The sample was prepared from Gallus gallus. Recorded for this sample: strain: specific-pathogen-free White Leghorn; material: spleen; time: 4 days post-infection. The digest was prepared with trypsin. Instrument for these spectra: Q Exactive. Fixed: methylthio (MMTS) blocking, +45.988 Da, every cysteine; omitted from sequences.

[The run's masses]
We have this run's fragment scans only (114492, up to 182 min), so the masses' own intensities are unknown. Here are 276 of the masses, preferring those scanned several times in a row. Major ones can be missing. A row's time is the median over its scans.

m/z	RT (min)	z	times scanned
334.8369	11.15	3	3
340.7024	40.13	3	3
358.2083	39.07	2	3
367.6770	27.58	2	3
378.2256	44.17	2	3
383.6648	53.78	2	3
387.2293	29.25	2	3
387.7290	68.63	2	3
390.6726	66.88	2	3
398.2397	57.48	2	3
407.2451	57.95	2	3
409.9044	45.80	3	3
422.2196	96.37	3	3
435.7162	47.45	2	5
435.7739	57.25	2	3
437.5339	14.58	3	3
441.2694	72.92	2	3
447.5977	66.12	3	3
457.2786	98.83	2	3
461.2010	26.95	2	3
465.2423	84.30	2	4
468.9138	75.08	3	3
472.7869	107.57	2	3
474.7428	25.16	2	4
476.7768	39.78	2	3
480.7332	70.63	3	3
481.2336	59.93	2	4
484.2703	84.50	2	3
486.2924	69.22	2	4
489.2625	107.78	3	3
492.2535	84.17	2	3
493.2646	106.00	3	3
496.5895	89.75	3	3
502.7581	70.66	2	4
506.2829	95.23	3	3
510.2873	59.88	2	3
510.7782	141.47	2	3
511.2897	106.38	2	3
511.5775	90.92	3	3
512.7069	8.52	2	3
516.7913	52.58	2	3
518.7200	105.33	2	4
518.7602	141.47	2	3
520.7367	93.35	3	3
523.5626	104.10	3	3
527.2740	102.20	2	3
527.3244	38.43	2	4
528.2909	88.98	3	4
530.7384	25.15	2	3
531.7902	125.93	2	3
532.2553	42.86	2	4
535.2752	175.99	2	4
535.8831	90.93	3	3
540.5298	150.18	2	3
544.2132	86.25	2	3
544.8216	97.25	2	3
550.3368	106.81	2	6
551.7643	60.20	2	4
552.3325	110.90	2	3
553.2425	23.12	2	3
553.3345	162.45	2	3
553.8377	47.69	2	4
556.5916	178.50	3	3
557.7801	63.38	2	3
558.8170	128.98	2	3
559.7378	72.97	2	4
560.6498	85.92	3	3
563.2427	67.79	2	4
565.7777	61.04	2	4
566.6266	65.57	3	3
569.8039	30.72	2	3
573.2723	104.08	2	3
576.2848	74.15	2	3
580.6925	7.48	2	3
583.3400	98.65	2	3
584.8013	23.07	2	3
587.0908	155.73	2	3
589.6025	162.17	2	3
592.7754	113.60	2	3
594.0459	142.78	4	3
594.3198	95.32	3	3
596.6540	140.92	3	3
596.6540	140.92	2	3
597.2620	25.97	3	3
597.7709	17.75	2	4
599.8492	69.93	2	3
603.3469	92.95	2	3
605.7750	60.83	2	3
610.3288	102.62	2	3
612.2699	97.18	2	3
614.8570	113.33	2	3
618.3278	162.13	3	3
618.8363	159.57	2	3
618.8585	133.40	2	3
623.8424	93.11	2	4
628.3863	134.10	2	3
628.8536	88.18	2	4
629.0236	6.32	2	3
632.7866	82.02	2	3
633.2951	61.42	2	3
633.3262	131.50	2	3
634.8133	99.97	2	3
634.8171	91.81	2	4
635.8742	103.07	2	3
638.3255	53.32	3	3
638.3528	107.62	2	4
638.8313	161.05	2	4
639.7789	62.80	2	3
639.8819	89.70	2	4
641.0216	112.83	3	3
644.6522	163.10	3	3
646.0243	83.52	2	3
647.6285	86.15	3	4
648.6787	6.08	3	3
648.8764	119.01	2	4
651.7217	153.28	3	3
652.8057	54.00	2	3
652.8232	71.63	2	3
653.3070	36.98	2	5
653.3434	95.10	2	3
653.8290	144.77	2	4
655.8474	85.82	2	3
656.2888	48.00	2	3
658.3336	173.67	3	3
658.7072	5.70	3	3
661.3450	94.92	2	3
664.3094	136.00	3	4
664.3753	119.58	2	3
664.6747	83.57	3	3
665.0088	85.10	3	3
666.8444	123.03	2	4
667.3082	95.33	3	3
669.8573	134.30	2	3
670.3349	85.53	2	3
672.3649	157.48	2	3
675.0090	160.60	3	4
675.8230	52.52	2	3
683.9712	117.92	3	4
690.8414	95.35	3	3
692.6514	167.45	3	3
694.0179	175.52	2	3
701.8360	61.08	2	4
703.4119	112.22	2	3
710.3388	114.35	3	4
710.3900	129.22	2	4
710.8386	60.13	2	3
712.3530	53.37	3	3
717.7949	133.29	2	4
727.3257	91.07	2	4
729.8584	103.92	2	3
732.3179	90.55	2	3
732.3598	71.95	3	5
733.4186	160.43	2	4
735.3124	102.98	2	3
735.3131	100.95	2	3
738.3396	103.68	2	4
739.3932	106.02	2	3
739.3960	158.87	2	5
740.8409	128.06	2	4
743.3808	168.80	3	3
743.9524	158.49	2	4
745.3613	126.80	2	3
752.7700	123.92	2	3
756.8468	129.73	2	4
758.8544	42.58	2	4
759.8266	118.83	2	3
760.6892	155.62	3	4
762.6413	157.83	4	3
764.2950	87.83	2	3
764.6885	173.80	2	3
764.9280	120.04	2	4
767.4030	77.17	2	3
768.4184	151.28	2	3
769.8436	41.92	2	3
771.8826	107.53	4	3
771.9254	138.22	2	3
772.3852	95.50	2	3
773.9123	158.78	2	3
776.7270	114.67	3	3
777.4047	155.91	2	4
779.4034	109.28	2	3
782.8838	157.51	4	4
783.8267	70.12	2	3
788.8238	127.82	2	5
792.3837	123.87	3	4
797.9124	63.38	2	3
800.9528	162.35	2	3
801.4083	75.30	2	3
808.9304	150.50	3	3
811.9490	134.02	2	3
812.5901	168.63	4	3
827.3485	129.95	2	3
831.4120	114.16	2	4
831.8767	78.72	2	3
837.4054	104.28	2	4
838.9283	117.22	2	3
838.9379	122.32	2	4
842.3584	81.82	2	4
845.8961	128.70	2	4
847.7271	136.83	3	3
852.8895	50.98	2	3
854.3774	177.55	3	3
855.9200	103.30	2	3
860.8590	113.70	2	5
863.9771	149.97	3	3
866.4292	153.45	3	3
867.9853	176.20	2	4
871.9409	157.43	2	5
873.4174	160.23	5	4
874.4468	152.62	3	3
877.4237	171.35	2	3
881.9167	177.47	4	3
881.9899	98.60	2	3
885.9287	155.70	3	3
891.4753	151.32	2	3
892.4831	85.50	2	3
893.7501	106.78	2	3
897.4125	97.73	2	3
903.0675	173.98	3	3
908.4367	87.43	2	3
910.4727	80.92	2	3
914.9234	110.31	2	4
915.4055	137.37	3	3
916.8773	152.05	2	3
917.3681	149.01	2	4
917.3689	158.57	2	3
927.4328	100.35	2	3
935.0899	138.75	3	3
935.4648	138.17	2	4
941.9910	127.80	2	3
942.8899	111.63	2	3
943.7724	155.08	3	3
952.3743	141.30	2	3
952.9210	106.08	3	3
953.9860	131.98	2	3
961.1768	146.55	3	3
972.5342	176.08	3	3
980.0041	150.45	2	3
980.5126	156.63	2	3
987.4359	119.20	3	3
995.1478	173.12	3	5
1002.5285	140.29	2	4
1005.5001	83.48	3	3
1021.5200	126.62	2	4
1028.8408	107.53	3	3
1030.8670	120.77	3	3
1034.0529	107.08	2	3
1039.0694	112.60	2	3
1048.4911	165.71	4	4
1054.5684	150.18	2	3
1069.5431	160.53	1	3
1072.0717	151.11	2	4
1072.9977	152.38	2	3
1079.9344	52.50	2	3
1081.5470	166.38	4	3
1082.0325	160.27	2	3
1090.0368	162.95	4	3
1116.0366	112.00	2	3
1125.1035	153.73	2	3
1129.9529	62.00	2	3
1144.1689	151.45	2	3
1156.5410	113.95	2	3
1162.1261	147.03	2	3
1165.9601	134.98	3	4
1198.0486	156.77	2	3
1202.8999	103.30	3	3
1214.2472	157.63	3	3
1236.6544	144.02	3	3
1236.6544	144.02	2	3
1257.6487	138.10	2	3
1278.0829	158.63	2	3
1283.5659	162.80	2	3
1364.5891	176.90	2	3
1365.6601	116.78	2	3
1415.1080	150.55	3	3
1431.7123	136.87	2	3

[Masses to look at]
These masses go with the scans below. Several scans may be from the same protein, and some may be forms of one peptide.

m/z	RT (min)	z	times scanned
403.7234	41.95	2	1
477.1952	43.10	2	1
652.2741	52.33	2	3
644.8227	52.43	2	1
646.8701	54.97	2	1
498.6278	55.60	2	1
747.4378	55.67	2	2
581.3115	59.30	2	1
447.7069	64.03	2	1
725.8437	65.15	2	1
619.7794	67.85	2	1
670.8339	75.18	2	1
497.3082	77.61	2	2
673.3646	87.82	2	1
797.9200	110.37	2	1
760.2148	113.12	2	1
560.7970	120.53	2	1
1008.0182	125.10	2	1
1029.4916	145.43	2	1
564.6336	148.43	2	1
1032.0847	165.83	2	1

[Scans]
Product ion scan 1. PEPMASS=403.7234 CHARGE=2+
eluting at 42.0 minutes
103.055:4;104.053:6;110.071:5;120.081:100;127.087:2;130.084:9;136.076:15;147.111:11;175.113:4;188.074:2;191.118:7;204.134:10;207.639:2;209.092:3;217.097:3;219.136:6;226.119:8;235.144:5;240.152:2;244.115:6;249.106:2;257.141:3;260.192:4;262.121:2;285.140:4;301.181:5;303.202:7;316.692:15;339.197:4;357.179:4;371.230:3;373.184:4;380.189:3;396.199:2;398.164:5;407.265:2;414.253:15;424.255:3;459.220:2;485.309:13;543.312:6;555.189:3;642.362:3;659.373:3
Sequence: FNELVGK
How sure: probable
Competing matches: nothing close
Matched peaks:
m/z 120.081: imm F
m/z 130.084: y1-NH3
m/z 147.111: y1
m/z 204.134: y2
m/z 262.121: b2
m/z 303.202: y3
m/z 357.179: internal-NEL
m/z 659.373: y6

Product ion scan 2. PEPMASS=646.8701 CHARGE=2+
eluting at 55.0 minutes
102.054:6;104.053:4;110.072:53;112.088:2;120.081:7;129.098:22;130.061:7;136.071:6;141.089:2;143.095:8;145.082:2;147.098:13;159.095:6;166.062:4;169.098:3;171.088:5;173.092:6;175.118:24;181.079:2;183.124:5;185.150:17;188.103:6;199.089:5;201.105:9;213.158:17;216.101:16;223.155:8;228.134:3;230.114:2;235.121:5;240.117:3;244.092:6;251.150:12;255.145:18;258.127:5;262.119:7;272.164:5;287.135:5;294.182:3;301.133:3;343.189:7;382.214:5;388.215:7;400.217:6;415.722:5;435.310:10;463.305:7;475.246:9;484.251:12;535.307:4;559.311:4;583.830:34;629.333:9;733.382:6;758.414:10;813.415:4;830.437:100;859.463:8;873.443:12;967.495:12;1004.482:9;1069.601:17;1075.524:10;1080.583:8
Sequence: VILHPSAALSER
How sure: probable
Competing matches: nothing close
Matched peaks:
m/z 102.054: imm E
m/z 110.072: imm H
m/z 112.088: imm R-NH3
m/z 175.118: y1
m/z 213.158: b2
m/z 223.155: internal-LH-CO
m/z 230.114: internal-SAA
m/z 235.121: internal-HP
m/z 251.150: internal-LH
m/z 287.135: y2-NH3
m/z 415.722: y8++
m/z 435.310: a4
m/z 463.305: b4
m/z 475.246: y9-H2O++
m/z 484.251: y9++
m/z 629.333: y6-NH3
m/z 733.382: y7
m/z 813.415: y8-NH3
m/z 830.437: y8
m/z 967.495: y9
m/z 1080.583: y10
Apparently also in the isolation window: NTAMDAQEALAR/2 at m/z 645.81, with y7 758.414, y8 873.443, y9 1004.482, y10 1075.524

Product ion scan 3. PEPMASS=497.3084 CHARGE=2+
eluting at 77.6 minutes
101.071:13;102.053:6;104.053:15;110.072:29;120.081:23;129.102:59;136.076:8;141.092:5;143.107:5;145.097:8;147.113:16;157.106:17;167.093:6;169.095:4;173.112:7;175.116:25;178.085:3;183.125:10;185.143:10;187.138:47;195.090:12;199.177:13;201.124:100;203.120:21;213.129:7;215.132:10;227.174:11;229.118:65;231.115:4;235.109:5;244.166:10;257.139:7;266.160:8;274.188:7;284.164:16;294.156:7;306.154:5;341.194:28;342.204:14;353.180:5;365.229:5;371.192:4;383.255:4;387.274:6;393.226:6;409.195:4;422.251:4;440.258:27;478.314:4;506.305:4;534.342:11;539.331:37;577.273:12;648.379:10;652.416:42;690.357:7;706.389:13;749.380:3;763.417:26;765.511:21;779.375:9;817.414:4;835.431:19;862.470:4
Sequence: DLLLVVGHK
How sure: confident
Competing matches: nothing close
Matched peaks:
m/z 110.072: imm H
m/z 129.102: y1-H2O
m/z 147.113: y1
m/z 167.093: internal-GH-CO
m/z 195.090: internal-GH
m/z 201.124: a2
m/z 229.118: b2
m/z 266.160: y2-H2O
m/z 294.156: internal-VGH
m/z 341.194: y3
m/z 342.204: b3
m/z 383.255: y7++
m/z 393.226: internal-VVGH
m/z 422.251: y4-H2O
m/z 440.258: y4
m/z 539.331: y5
m/z 652.416: y6
m/z 765.511: y7

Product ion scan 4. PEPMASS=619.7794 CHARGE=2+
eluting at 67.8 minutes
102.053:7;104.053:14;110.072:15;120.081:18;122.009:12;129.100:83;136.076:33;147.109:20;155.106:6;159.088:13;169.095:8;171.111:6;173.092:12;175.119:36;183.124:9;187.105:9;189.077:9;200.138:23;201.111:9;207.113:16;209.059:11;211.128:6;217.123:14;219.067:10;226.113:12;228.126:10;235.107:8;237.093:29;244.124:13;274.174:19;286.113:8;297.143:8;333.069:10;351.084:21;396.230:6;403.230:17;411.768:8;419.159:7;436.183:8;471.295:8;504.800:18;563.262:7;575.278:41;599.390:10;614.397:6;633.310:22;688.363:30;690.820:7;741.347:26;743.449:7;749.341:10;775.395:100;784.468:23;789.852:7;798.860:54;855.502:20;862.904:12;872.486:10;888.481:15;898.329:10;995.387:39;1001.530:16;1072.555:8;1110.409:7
Sequence: CSNISIGDEVR
How sure: confident
Competing matches: nothing close
Matched peaks:
m/z 122.009: a1
m/z 175.119: y1
m/z 333.069: b3-H2O
m/z 351.084: b3
m/z 403.230: y3
m/z 575.278: y5
m/z 688.363: y6
m/z 775.395: y7
m/z 888.481: y8

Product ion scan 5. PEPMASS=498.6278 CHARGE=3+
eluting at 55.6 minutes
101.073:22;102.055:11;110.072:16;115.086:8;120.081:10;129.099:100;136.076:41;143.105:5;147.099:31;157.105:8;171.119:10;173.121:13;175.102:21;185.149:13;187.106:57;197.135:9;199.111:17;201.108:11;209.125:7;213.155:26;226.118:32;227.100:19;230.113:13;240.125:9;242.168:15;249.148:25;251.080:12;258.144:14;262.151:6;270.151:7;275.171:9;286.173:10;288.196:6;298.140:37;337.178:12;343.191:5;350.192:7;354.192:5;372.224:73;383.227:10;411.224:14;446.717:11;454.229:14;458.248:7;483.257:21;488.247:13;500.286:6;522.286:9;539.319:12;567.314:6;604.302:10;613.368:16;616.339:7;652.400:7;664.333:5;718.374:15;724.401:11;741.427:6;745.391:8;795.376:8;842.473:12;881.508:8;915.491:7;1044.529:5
Sequence: LKPEAITQIQPQK
How sure: confident
Competing matches: nothing close
Matched peaks:
m/z 102.055: imm E
m/z 258.144: y2-NH3
m/z 275.171: y2
m/z 298.140: internal-PEA
m/z 372.224: y3
m/z 411.224: internal-PEAI
m/z 483.257: y4-NH3
m/z 500.286: y4
m/z 539.319: b5
m/z 613.368: y5
m/z 652.400: b6
m/z 724.401: y6-NH3
m/z 741.427: y6
m/z 842.473: y7
m/z 881.508: b8

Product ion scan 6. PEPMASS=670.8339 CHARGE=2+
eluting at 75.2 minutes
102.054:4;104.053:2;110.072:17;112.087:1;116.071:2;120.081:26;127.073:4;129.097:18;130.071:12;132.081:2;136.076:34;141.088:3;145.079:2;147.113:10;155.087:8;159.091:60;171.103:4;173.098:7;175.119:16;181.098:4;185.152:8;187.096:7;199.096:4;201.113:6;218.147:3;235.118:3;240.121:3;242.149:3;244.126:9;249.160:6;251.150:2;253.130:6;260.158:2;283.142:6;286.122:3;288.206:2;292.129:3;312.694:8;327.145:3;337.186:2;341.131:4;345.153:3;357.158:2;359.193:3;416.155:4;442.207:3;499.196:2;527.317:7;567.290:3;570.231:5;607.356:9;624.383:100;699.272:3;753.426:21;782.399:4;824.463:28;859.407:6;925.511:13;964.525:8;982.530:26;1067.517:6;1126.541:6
Sequence: GDWGTAEPPAALR
How sure: confident
Competing matches: nothing close
Matched peaks:
m/z 102.054: imm E
m/z 112.087: imm R-NH3
m/z 159.091: imm W
m/z 175.119: y1
m/z 288.206: y2
m/z 312.694: y6++
m/z 327.145: internal-WGT-H2O
m/z 337.186: internal-PPAA
m/z 345.153: internal-WGT
m/z 416.155: b4
m/z 499.196: b5-H2O
m/z 570.231: b6-H2O
m/z 607.356: y6-NH3
m/z 624.383: y6
m/z 699.272: b7-H2O
m/z 753.426: y7
m/z 824.463: y8
m/z 925.511: y9
m/z 964.525: y10-H2O
m/z 982.530: y10

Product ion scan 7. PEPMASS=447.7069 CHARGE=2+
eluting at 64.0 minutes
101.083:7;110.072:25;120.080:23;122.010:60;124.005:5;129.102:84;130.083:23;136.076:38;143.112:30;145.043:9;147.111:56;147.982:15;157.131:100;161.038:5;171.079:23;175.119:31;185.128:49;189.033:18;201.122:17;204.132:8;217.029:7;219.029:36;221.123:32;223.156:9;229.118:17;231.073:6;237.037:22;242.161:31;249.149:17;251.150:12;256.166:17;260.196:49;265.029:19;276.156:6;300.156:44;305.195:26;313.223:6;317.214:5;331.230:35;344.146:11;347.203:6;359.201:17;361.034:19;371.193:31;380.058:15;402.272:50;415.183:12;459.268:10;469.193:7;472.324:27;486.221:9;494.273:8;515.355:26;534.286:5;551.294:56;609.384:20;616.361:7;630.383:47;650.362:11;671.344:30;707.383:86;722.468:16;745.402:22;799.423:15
Sequence: CDDLAALK
How sure: confident
Competing matches: nothing close
Matched peaks:
m/z 122.010: a1
m/z 129.102: y1-H2O
m/z 147.111: y1
m/z 237.037: a2
m/z 256.166: internal-LAA
m/z 260.196: y2
m/z 265.029: b2
m/z 300.156: internal-DLA
m/z 313.223: y3-H2O
m/z 331.230: y3
m/z 344.146: internal-DDL
m/z 371.193: internal-DLAA
m/z 380.058: b3
m/z 402.272: y4
m/z 415.183: internal-DDLA
m/z 515.355: y5
m/z 630.383: y6
m/z 745.402: y7
Apparently also in the isolation window: ALGVGFATR/2 at m/z 446.26, with y1 175.119, b2 185.128, y3 347.203, y4 494.273, y5 551.294, y6 650.362, y7 707.383

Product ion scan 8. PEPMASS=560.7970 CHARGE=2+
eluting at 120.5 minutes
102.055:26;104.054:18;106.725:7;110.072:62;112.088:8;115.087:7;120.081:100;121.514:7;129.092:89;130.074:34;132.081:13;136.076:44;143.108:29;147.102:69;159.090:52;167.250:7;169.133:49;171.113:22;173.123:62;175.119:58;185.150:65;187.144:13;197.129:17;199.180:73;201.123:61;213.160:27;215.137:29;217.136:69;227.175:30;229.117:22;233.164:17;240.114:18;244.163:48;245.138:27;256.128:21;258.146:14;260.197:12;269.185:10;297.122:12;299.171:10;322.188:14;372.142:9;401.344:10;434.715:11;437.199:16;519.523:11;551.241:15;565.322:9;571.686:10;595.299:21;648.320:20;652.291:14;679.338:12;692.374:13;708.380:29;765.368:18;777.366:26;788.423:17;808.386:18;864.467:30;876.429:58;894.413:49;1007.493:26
Sequence: LLELTNCIR
How sure: confident
Competing matches: nothing close
Matched peaks:
m/z 102.055: imm E
m/z 175.119: y1
m/z 199.180: a2
m/z 227.175: b2
m/z 437.199: y3
m/z 551.241: y4
m/z 652.291: y5
m/z 765.368: y6
m/z 894.413: y7
m/z 1007.493: y8

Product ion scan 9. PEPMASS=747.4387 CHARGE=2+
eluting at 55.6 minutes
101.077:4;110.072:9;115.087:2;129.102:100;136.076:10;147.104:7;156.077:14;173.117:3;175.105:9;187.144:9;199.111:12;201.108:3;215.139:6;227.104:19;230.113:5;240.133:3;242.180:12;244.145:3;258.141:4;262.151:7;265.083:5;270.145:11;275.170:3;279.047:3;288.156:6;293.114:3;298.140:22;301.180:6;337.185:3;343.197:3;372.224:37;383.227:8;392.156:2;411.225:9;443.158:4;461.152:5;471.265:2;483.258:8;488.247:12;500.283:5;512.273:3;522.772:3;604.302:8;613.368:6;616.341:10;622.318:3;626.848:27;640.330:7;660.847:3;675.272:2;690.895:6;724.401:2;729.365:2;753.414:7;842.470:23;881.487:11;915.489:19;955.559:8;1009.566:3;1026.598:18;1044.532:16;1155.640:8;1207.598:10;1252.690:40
The same neutral mass as scan 5, in a different charge state and at about the same time. The peaks in common include scan 5's y2, y3, y4, y5 and y7.
Sequence: LKPEAITQIQPQK
How sure: confident
Competing matches: nothing close
Matched peaks:
m/z 129.102: y1-H2O
m/z 258.141: y2-NH3
m/z 275.170: y2
m/z 298.140: internal-PEA
m/z 343.197: internal-ITQ
m/z 372.224: y3
m/z 411.225: internal-PEAI
m/z 483.258: y4-NH3
m/z 500.283: y4
m/z 512.273: internal-PEAIT
m/z 613.368: y5
m/z 626.848: y11++
m/z 640.330: internal-PEAITQ
m/z 690.895: y12++
m/z 724.401: y6-NH3
m/z 842.470: y7
m/z 955.559: y8
m/z 1009.566: y9-NH3
m/z 1026.598: y9
m/z 1155.640: y10
m/z 1252.690: y11

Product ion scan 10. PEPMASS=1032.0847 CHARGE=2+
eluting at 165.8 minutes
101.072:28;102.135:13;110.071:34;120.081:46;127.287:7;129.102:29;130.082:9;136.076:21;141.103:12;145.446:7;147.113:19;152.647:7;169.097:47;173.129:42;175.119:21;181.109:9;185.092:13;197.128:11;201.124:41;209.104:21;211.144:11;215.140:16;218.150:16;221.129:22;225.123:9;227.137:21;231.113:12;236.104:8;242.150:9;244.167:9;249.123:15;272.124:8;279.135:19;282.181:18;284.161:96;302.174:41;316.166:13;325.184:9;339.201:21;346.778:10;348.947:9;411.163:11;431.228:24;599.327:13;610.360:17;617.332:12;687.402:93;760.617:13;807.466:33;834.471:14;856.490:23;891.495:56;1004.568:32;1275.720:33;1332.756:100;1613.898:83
Sequence: SITFPAIGTGILGFPSSVVAK as its M+1 isotope
How sure: confident
Competing matches: nothing close
Matched peaks:
m/z 120.081: imm F
m/z 129.102: y1-H2O
m/z 141.103: internal-PA-CO
m/z 147.113: y1
m/z 169.097: internal-PA
m/z 173.129: a2
m/z 185.092: internal-PS
m/z 197.128: internal-IT-H2O
m/z 201.124: b2
m/z 215.140: internal-IT
m/z 218.150: y2
m/z 221.129: internal-TF-CO
m/z 231.113: internal-TF-H2O
m/z 242.150: internal-AIG
m/z 249.123: internal-TF
m/z 272.124: internal-PSS
m/z 282.181: internal-PAI
m/z 284.161: b3-H2O
m/z 302.174: b3
m/z 316.166: internal-FPA
m/z 339.201: internal-PAIG
m/z 431.228: b4-H2O
m/z 599.327: b6-H2O
m/z 617.332: b6
m/z 687.402: y7
m/z 807.466: y17++
m/z 834.471: y8
m/z 891.495: y9
m/z 1004.568: y10
m/z 1275.720: y13
m/z 1332.756: y14

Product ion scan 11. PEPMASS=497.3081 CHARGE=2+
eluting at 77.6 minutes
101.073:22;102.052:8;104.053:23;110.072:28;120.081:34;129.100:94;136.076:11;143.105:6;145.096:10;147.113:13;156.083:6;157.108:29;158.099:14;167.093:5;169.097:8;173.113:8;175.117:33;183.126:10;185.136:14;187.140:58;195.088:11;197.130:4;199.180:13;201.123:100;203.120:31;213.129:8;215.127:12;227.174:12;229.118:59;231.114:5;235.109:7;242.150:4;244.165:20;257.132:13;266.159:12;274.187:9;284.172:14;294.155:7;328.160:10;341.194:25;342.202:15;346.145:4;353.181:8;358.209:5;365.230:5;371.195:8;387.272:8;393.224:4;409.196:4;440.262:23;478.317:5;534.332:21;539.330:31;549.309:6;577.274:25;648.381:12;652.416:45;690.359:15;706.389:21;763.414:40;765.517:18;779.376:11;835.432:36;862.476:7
The same precursor as scan 3 and at about the same time. Recurring here: scan 3's b2, b3, y1, y3, y4, y5 and y6.
Sequence: DLLLVVGHK
How sure: confident
Competing matches: nothing close
Matched peaks:
m/z 110.072: imm H
m/z 147.113: y1
m/z 201.123: a2
m/z 229.118: b2
m/z 266.159: y2-H2O
m/z 284.172: y2
m/z 294.155: internal-VGH
m/z 341.194: y3
m/z 342.202: b3
m/z 393.224: internal-VVGH
m/z 440.262: y4
m/z 539.330: y5
m/z 652.416: y6

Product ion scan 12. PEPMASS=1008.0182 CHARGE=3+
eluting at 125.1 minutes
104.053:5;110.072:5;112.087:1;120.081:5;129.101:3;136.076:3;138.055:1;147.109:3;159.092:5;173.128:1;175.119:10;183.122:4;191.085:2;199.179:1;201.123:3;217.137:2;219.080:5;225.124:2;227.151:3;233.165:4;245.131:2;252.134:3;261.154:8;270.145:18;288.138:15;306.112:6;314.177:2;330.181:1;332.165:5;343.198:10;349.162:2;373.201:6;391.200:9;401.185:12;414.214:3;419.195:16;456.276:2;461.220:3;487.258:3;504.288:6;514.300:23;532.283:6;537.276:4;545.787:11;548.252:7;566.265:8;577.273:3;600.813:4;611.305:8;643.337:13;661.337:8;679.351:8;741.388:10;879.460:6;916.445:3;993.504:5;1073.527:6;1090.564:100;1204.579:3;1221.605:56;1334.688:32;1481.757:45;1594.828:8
Sequence: unassigned
Some peaks fit a peptide that may have been co-isolated: LSSMIFIMPNHVEPLER/2 at m/z 1007.02, with y1 175.119, b2 201.123, b4 419.195, y4 514.300, b5 532.283, y5 643.337, b6 679.351, y9 1090.564, y10 1221.605, y11 1334.688, y12 1481.757

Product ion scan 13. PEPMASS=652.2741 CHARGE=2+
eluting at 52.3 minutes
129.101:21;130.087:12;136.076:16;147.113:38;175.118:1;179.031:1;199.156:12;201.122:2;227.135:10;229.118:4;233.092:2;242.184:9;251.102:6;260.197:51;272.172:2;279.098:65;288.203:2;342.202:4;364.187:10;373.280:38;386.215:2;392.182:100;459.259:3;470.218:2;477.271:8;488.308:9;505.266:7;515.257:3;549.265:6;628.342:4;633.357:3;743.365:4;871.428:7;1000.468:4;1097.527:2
Sequence: GCPEQDIENPR
How sure: probable
Competing matches: nothing close
Matched peaks:
m/z 175.118: y1
m/z 179.031: a2
m/z 272.172: y2
m/z 386.215: y3
m/z 515.257: y4
m/z 549.265: y9++
m/z 628.342: y5
m/z 743.365: y6
m/z 871.428: y7
m/z 1000.468: y8
m/z 1097.527: y9

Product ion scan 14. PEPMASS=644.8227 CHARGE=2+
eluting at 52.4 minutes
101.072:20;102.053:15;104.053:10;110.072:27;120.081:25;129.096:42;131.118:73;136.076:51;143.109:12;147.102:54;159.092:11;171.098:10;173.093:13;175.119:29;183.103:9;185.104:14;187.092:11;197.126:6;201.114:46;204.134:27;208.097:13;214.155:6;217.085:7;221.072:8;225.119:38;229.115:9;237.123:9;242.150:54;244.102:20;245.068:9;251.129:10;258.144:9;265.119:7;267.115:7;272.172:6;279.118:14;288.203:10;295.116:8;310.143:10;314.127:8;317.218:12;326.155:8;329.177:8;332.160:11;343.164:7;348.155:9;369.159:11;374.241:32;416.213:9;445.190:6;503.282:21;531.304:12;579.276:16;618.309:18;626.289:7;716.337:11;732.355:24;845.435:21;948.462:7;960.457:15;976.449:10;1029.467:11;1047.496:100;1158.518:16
Sequence: LQSDLNDEGLGK
How sure: confident
Competing matches: nothing close
Matched peaks:
m/z 101.072: imm Q
m/z 204.134: y2
m/z 214.155: a2
m/z 242.150: b2
m/z 317.218: y3
m/z 343.164: internal-DLN
m/z 374.241: y4
m/z 503.282: y5
m/z 579.276: y11-H2O++
m/z 618.309: y6
m/z 732.355: y7
m/z 845.435: y8
m/z 960.457: y9
m/z 1047.496: y10
m/z 1158.518: y11-NH3

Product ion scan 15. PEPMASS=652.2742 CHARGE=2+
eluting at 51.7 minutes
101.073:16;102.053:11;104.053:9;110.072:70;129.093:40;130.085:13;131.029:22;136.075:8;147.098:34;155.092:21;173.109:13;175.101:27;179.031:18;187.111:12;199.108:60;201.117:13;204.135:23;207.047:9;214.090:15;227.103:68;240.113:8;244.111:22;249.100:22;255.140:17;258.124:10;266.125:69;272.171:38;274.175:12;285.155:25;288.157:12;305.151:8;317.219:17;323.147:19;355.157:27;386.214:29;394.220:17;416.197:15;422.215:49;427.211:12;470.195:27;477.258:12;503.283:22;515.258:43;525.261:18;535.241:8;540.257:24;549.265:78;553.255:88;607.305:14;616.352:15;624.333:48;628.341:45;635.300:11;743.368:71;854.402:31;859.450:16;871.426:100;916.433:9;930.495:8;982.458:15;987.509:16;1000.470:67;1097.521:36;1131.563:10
The same precursor as scan 13. The peaks in common include scan 13's y3, y4, y5, y6, y7, y8, y9 and y9++.
Sequence: GCPEQDIENPR
How sure: confident
Competing matches: nothing close
Matched peaks:
m/z 102.053: imm E
m/z 179.031: a2
m/z 272.171: y2
m/z 386.214: y3
m/z 427.211: y7-H2O++
m/z 515.258: y4
m/z 540.257: y9-H2O++
m/z 549.265: y9++
m/z 628.341: y5
m/z 743.368: y6
m/z 854.402: y7-NH3
m/z 871.426: y7
m/z 982.458: y8-H2O
m/z 1000.470: y8
m/z 1097.521: y9

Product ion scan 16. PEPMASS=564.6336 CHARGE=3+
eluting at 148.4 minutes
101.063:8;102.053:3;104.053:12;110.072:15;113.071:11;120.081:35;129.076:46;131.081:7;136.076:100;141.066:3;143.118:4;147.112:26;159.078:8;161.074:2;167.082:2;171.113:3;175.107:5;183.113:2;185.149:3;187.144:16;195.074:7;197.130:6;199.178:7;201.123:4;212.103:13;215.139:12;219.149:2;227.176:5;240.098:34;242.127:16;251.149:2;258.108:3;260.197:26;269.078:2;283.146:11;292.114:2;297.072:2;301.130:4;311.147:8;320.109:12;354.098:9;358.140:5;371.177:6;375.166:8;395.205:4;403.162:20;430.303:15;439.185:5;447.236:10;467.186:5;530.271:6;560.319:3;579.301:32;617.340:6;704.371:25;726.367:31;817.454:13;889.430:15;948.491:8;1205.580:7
Sequence: GTTLIEQMLSGLHYK as its M+1 isotope
How sure: confident
Competing matches: nothing close
Matched peaks:
m/z 102.053: imm E
m/z 104.053: imm M
m/z 110.072: imm H
m/z 131.081: a2
m/z 136.076: imm Y
m/z 141.066: b2-H2O
m/z 147.112: y1
m/z 159.078: b2
m/z 395.205: internal-SGLH
m/z 447.236: y3
m/z 530.271: y9-NH3++
m/z 560.319: y4
m/z 617.340: y5
m/z 704.371: y6
m/z 726.367: b7-NH3
m/z 817.454: y7
m/z 948.491: y8
m/z 1205.580: y10

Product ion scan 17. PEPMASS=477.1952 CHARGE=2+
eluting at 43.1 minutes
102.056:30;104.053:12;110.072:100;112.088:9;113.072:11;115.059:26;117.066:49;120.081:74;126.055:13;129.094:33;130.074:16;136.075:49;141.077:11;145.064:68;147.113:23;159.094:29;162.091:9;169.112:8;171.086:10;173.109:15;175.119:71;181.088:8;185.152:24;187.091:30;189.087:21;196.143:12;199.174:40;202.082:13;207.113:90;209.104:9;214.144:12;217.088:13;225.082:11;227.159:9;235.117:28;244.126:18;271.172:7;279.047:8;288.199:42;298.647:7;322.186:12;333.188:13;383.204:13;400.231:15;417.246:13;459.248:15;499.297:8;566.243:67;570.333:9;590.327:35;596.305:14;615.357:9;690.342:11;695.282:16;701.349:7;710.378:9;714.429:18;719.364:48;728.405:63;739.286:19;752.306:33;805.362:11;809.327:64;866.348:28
Sequence: SGGGECELR
How sure: confident
Competing matches: nothing close
Matched peaks:
m/z 102.056: imm E
m/z 112.088: imm R-NH3
m/z 117.066: a2
m/z 175.119: y1
m/z 202.082: b3
m/z 417.246: y3
m/z 566.243: y4
m/z 695.282: y5
m/z 752.306: y6
m/z 809.327: y7
m/z 866.348: y8

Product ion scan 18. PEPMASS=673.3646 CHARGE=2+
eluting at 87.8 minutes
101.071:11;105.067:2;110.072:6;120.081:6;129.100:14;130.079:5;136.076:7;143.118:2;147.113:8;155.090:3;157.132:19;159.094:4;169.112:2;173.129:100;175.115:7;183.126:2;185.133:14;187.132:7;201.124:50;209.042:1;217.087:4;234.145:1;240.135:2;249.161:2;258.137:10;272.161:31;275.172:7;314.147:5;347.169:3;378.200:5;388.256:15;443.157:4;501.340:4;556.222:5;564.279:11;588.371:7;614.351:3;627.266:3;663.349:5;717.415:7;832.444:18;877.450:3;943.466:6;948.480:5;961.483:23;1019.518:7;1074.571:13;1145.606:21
Sequence: SIALEDESILQK
How sure: confident
Competing matches: nothing close
Matched peaks:
m/z 101.071: imm Q
m/z 147.113: y1
m/z 173.129: a2
m/z 201.124: b2
m/z 272.161: b3
m/z 275.172: y2
m/z 388.256: y3
m/z 501.340: y4
m/z 588.371: y5
m/z 717.415: y6
m/z 832.444: y7
m/z 943.466: y8-H2O
m/z 961.483: y8
m/z 1074.571: y9
m/z 1145.606: y10

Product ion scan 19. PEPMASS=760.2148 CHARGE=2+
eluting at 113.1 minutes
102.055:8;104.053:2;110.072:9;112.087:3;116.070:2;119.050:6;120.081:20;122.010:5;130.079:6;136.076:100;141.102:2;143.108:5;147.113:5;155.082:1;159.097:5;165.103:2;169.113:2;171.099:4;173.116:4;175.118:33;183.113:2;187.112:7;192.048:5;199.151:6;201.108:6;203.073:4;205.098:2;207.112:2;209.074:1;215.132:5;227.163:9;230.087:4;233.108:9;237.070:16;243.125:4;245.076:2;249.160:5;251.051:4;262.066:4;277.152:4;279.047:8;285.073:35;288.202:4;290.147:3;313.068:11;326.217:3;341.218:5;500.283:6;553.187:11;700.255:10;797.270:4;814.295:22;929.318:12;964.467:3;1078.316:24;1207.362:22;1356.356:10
Sequence: YCECDNFNCDR
How sure: confident
Competing matches: nothing close
Matched peaks:
m/z 102.055: imm E
m/z 112.087: imm R-NH3
m/z 120.081: imm F
m/z 136.076: imm Y
m/z 175.118: y1
m/z 251.051: internal-CE-CO
m/z 279.047: internal-CE
m/z 285.073: a2
m/z 290.147: y2
m/z 313.068: b2
m/z 553.187: y4
m/z 700.255: y5
m/z 797.270: y6-NH3
m/z 814.295: y6
m/z 929.318: y7
m/z 1078.316: y8
m/z 1207.362: y9
m/z 1356.356: y10

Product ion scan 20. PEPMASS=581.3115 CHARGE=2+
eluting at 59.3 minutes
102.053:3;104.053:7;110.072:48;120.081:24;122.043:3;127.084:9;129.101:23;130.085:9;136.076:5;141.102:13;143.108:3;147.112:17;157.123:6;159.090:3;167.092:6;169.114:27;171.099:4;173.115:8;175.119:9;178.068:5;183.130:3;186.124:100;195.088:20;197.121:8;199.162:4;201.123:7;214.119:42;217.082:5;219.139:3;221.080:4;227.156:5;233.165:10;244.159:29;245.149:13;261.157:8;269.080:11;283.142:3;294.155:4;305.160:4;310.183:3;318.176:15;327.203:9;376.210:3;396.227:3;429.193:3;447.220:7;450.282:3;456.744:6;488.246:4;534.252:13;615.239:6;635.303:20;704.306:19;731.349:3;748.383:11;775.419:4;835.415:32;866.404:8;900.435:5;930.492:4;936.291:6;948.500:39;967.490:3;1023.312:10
Sequence: NVLSLTSEGNK
How sure: confident
Competing matches: nothing close
Matched peaks:
m/z 129.101: y1-H2O
m/z 130.085: y1-NH3
m/z 147.112: y1
m/z 186.124: a2
m/z 201.123: internal-LS
m/z 214.119: b2
m/z 217.082: internal-SE
m/z 261.157: y2
m/z 318.176: y3
m/z 327.203: b3
m/z 396.227: b4-H2O
m/z 447.220: y4
m/z 534.252: y5
m/z 635.303: y6
m/z 748.383: y7
m/z 835.415: y8
m/z 930.492: y9-H2O
m/z 948.500: y9

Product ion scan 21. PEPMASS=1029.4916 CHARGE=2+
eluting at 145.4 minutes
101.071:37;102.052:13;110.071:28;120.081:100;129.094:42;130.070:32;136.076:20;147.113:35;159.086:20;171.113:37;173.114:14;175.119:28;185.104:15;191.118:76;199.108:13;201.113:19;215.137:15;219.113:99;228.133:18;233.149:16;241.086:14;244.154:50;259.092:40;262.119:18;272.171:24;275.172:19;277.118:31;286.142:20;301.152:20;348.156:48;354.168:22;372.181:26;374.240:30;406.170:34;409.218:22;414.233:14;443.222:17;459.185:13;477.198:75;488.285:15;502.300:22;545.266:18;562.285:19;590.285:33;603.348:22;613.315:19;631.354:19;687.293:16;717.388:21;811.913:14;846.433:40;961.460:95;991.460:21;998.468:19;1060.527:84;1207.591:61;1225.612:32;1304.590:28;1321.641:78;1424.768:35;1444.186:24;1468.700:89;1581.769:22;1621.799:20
Sequence: AFEELFNFVDENTQVQK
How sure: confident
Competing matches: nothing close
Matched peaks:
m/z 101.071: imm Q
m/z 120.081: imm F
m/z 147.113: y1
m/z 191.118: a2
m/z 219.113: b2
m/z 228.133: internal-QV
m/z 259.092: internal-EE
m/z 262.119: internal-FN
m/z 275.172: y2
m/z 277.118: internal-FE
m/z 348.156: b3
m/z 374.240: y3
m/z 443.222: internal-NTQV
m/z 459.185: b4-H2O
m/z 477.198: b4
m/z 502.300: y4
m/z 562.285: a5
m/z 590.285: b5
m/z 603.348: y5
m/z 717.388: y6
m/z 846.433: y7
m/z 961.460: y8
m/z 998.468: b8
m/z 1060.527: y9
m/z 1207.591: y10
m/z 1321.641: y11
m/z 1468.700: y12

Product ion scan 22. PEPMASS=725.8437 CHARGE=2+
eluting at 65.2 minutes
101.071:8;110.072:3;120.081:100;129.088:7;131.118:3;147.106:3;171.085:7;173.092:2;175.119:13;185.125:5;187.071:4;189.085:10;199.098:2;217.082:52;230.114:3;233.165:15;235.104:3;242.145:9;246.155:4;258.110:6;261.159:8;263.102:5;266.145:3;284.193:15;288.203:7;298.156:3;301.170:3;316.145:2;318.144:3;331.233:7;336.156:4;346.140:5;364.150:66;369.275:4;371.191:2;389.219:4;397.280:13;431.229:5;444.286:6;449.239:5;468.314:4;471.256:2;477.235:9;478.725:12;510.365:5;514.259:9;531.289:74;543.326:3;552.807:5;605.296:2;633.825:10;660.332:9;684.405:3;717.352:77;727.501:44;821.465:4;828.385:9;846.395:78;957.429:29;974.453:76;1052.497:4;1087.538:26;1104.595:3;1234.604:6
Sequence: TDFLQEGEPTSAR
How sure: confident
Competing matches: nothing close
Matched peaks:
m/z 101.071: imm Q
m/z 120.081: imm F
m/z 175.119: y1
m/z 187.071: internal-EG
m/z 189.085: a2
m/z 217.082: b2
m/z 230.114: internal-QE-CO
m/z 233.165: internal-FL-CO
m/z 246.155: y2
m/z 258.110: internal-QE
m/z 261.159: internal-FL
m/z 263.102: internal-DF
m/z 336.156: a3
m/z 346.140: b3-H2O
m/z 364.150: b3
m/z 371.191: internal-LQE
m/z 389.219: internal-FLQ
m/z 449.239: a4
m/z 477.235: b4
m/z 478.725: y9-H2O++
m/z 514.259: y5-NH3
m/z 531.289: y5
m/z 605.296: b5
m/z 660.332: y6
m/z 717.352: y7
m/z 828.385: y8-H2O
m/z 846.395: y8
m/z 957.429: y9-NH3
m/z 974.453: y9
m/z 1087.538: y10
m/z 1234.604: y11

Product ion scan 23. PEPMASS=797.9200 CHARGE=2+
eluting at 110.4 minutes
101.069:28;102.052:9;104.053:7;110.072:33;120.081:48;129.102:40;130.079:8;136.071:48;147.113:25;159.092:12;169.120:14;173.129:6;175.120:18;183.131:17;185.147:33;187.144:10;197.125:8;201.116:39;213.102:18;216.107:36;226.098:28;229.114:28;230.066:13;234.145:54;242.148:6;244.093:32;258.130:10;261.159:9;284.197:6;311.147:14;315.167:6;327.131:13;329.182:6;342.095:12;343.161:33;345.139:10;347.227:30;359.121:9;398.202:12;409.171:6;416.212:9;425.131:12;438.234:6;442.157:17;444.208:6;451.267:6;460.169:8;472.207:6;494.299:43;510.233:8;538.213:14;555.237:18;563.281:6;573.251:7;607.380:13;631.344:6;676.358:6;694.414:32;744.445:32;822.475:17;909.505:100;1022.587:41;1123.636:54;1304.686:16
Sequence: IDNETLSQSLFLSK
How sure: confident
Competing matches: nothing close
Matched peaks:
m/z 120.081: imm F
m/z 129.102: y1-H2O
m/z 147.113: y1
m/z 234.145: y2
m/z 244.093: internal-NE
m/z 261.159: internal-LF
m/z 315.167: a3
m/z 327.131: internal-NET-H2O
m/z 329.182: internal-LSQ
m/z 343.161: b3
m/z 345.139: internal-NET
m/z 347.227: y3
m/z 359.121: internal-DNE
m/z 416.212: internal-LSQS
m/z 444.208: a4
m/z 460.169: internal-DNET
m/z 472.207: b4
m/z 494.299: y4
m/z 555.237: b5-H2O
m/z 573.251: b5
m/z 607.380: y5
m/z 694.414: y6
m/z 822.475: y7
m/z 909.505: y8
m/z 1022.587: y9
m/z 1123.636: y10

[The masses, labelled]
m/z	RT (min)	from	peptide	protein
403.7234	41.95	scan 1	FNELVGK	ITGB1
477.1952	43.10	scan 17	SGGGECELR	Poly [ADP-ribose] polymerase (A0A8V0ZUP5)
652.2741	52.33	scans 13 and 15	GCPEQDIENPR	ITGB1
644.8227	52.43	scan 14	LQSDLNDEGLGK	Poly [ADP-ribose] polymerase (A0A8V0ZUP5)
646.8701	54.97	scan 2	VILHPSAALSER	Poly [ADP-ribose] polymerase (A0A8V0ZUP5)
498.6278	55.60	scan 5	LKPEAITQIQPQK	ITGB1
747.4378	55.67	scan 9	LKPEAITQIQPQK	ITGB1
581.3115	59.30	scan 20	NVLSLTSEGNK	ITGB1
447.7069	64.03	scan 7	CDDLAALK	ITGB1
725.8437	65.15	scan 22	TDFLQEGEPTSAR	ITGB1
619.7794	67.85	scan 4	CSNISIGDEVR	ITGB1
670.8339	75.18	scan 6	GDWGTAEPPAALR	Poly [ADP-ribose] polymerase (A0A8V0ZUP5)
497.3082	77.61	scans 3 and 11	DLLLVVGHK	Poly [ADP-ribose] polymerase (A0A8V0ZUP5)
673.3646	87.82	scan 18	SIALEDESILQK	Poly [ADP-ribose] polymerase (A0A8V0ZUP5)
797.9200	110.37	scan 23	IDNETLSQSLFLSK	Poly [ADP-ribose] polymerase (A0A8V0ZUP5)
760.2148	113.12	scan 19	YCECDNFNCDR	ITGB1
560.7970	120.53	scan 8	LLELTNCIR	Poly [ADP-ribose] polymerase (A0A8V0ZUP5)
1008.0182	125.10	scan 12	unknown	-
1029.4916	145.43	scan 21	AFEELFNFVDENTQVQK	Poly [ADP-ribose] polymerase (A0A8V0ZUP5)
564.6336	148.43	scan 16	GTTLIEQMLSGLHYK as its M+1 isotope	Poly [ADP-ribose] polymerase (A0A8V0ZUP5)
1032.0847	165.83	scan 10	SITFPAIGTGILGFPSSVVAK as its M+1 isotope	Poly [ADP-ribose] polymerase (A0A8V0ZUP5)

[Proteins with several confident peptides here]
- Scans 1, 4, 5, 7, 9, 13, 15, 19, 20 and 22: 8 peptides of Integrin beta-1 (ITGB1, P07228). These scans cover residues 55-75, 78-88, 110-122, 225-242, 419-429 and 557-567 of its 803 residues.
- Scans 2, 3, 6, 8, 10, 11, 14, 16, 17, 18, 21 and 23: 11 peptides of Poly [ADP-ribose] polymerase (A0A8V0ZUP5). These scans cover residues 15-27, 40-48, 316-324, 460-471, 530-538, 648-661, 699-710, 747-763, 812-826, 1149-1160 and 1217-1237 of its 1891 residues.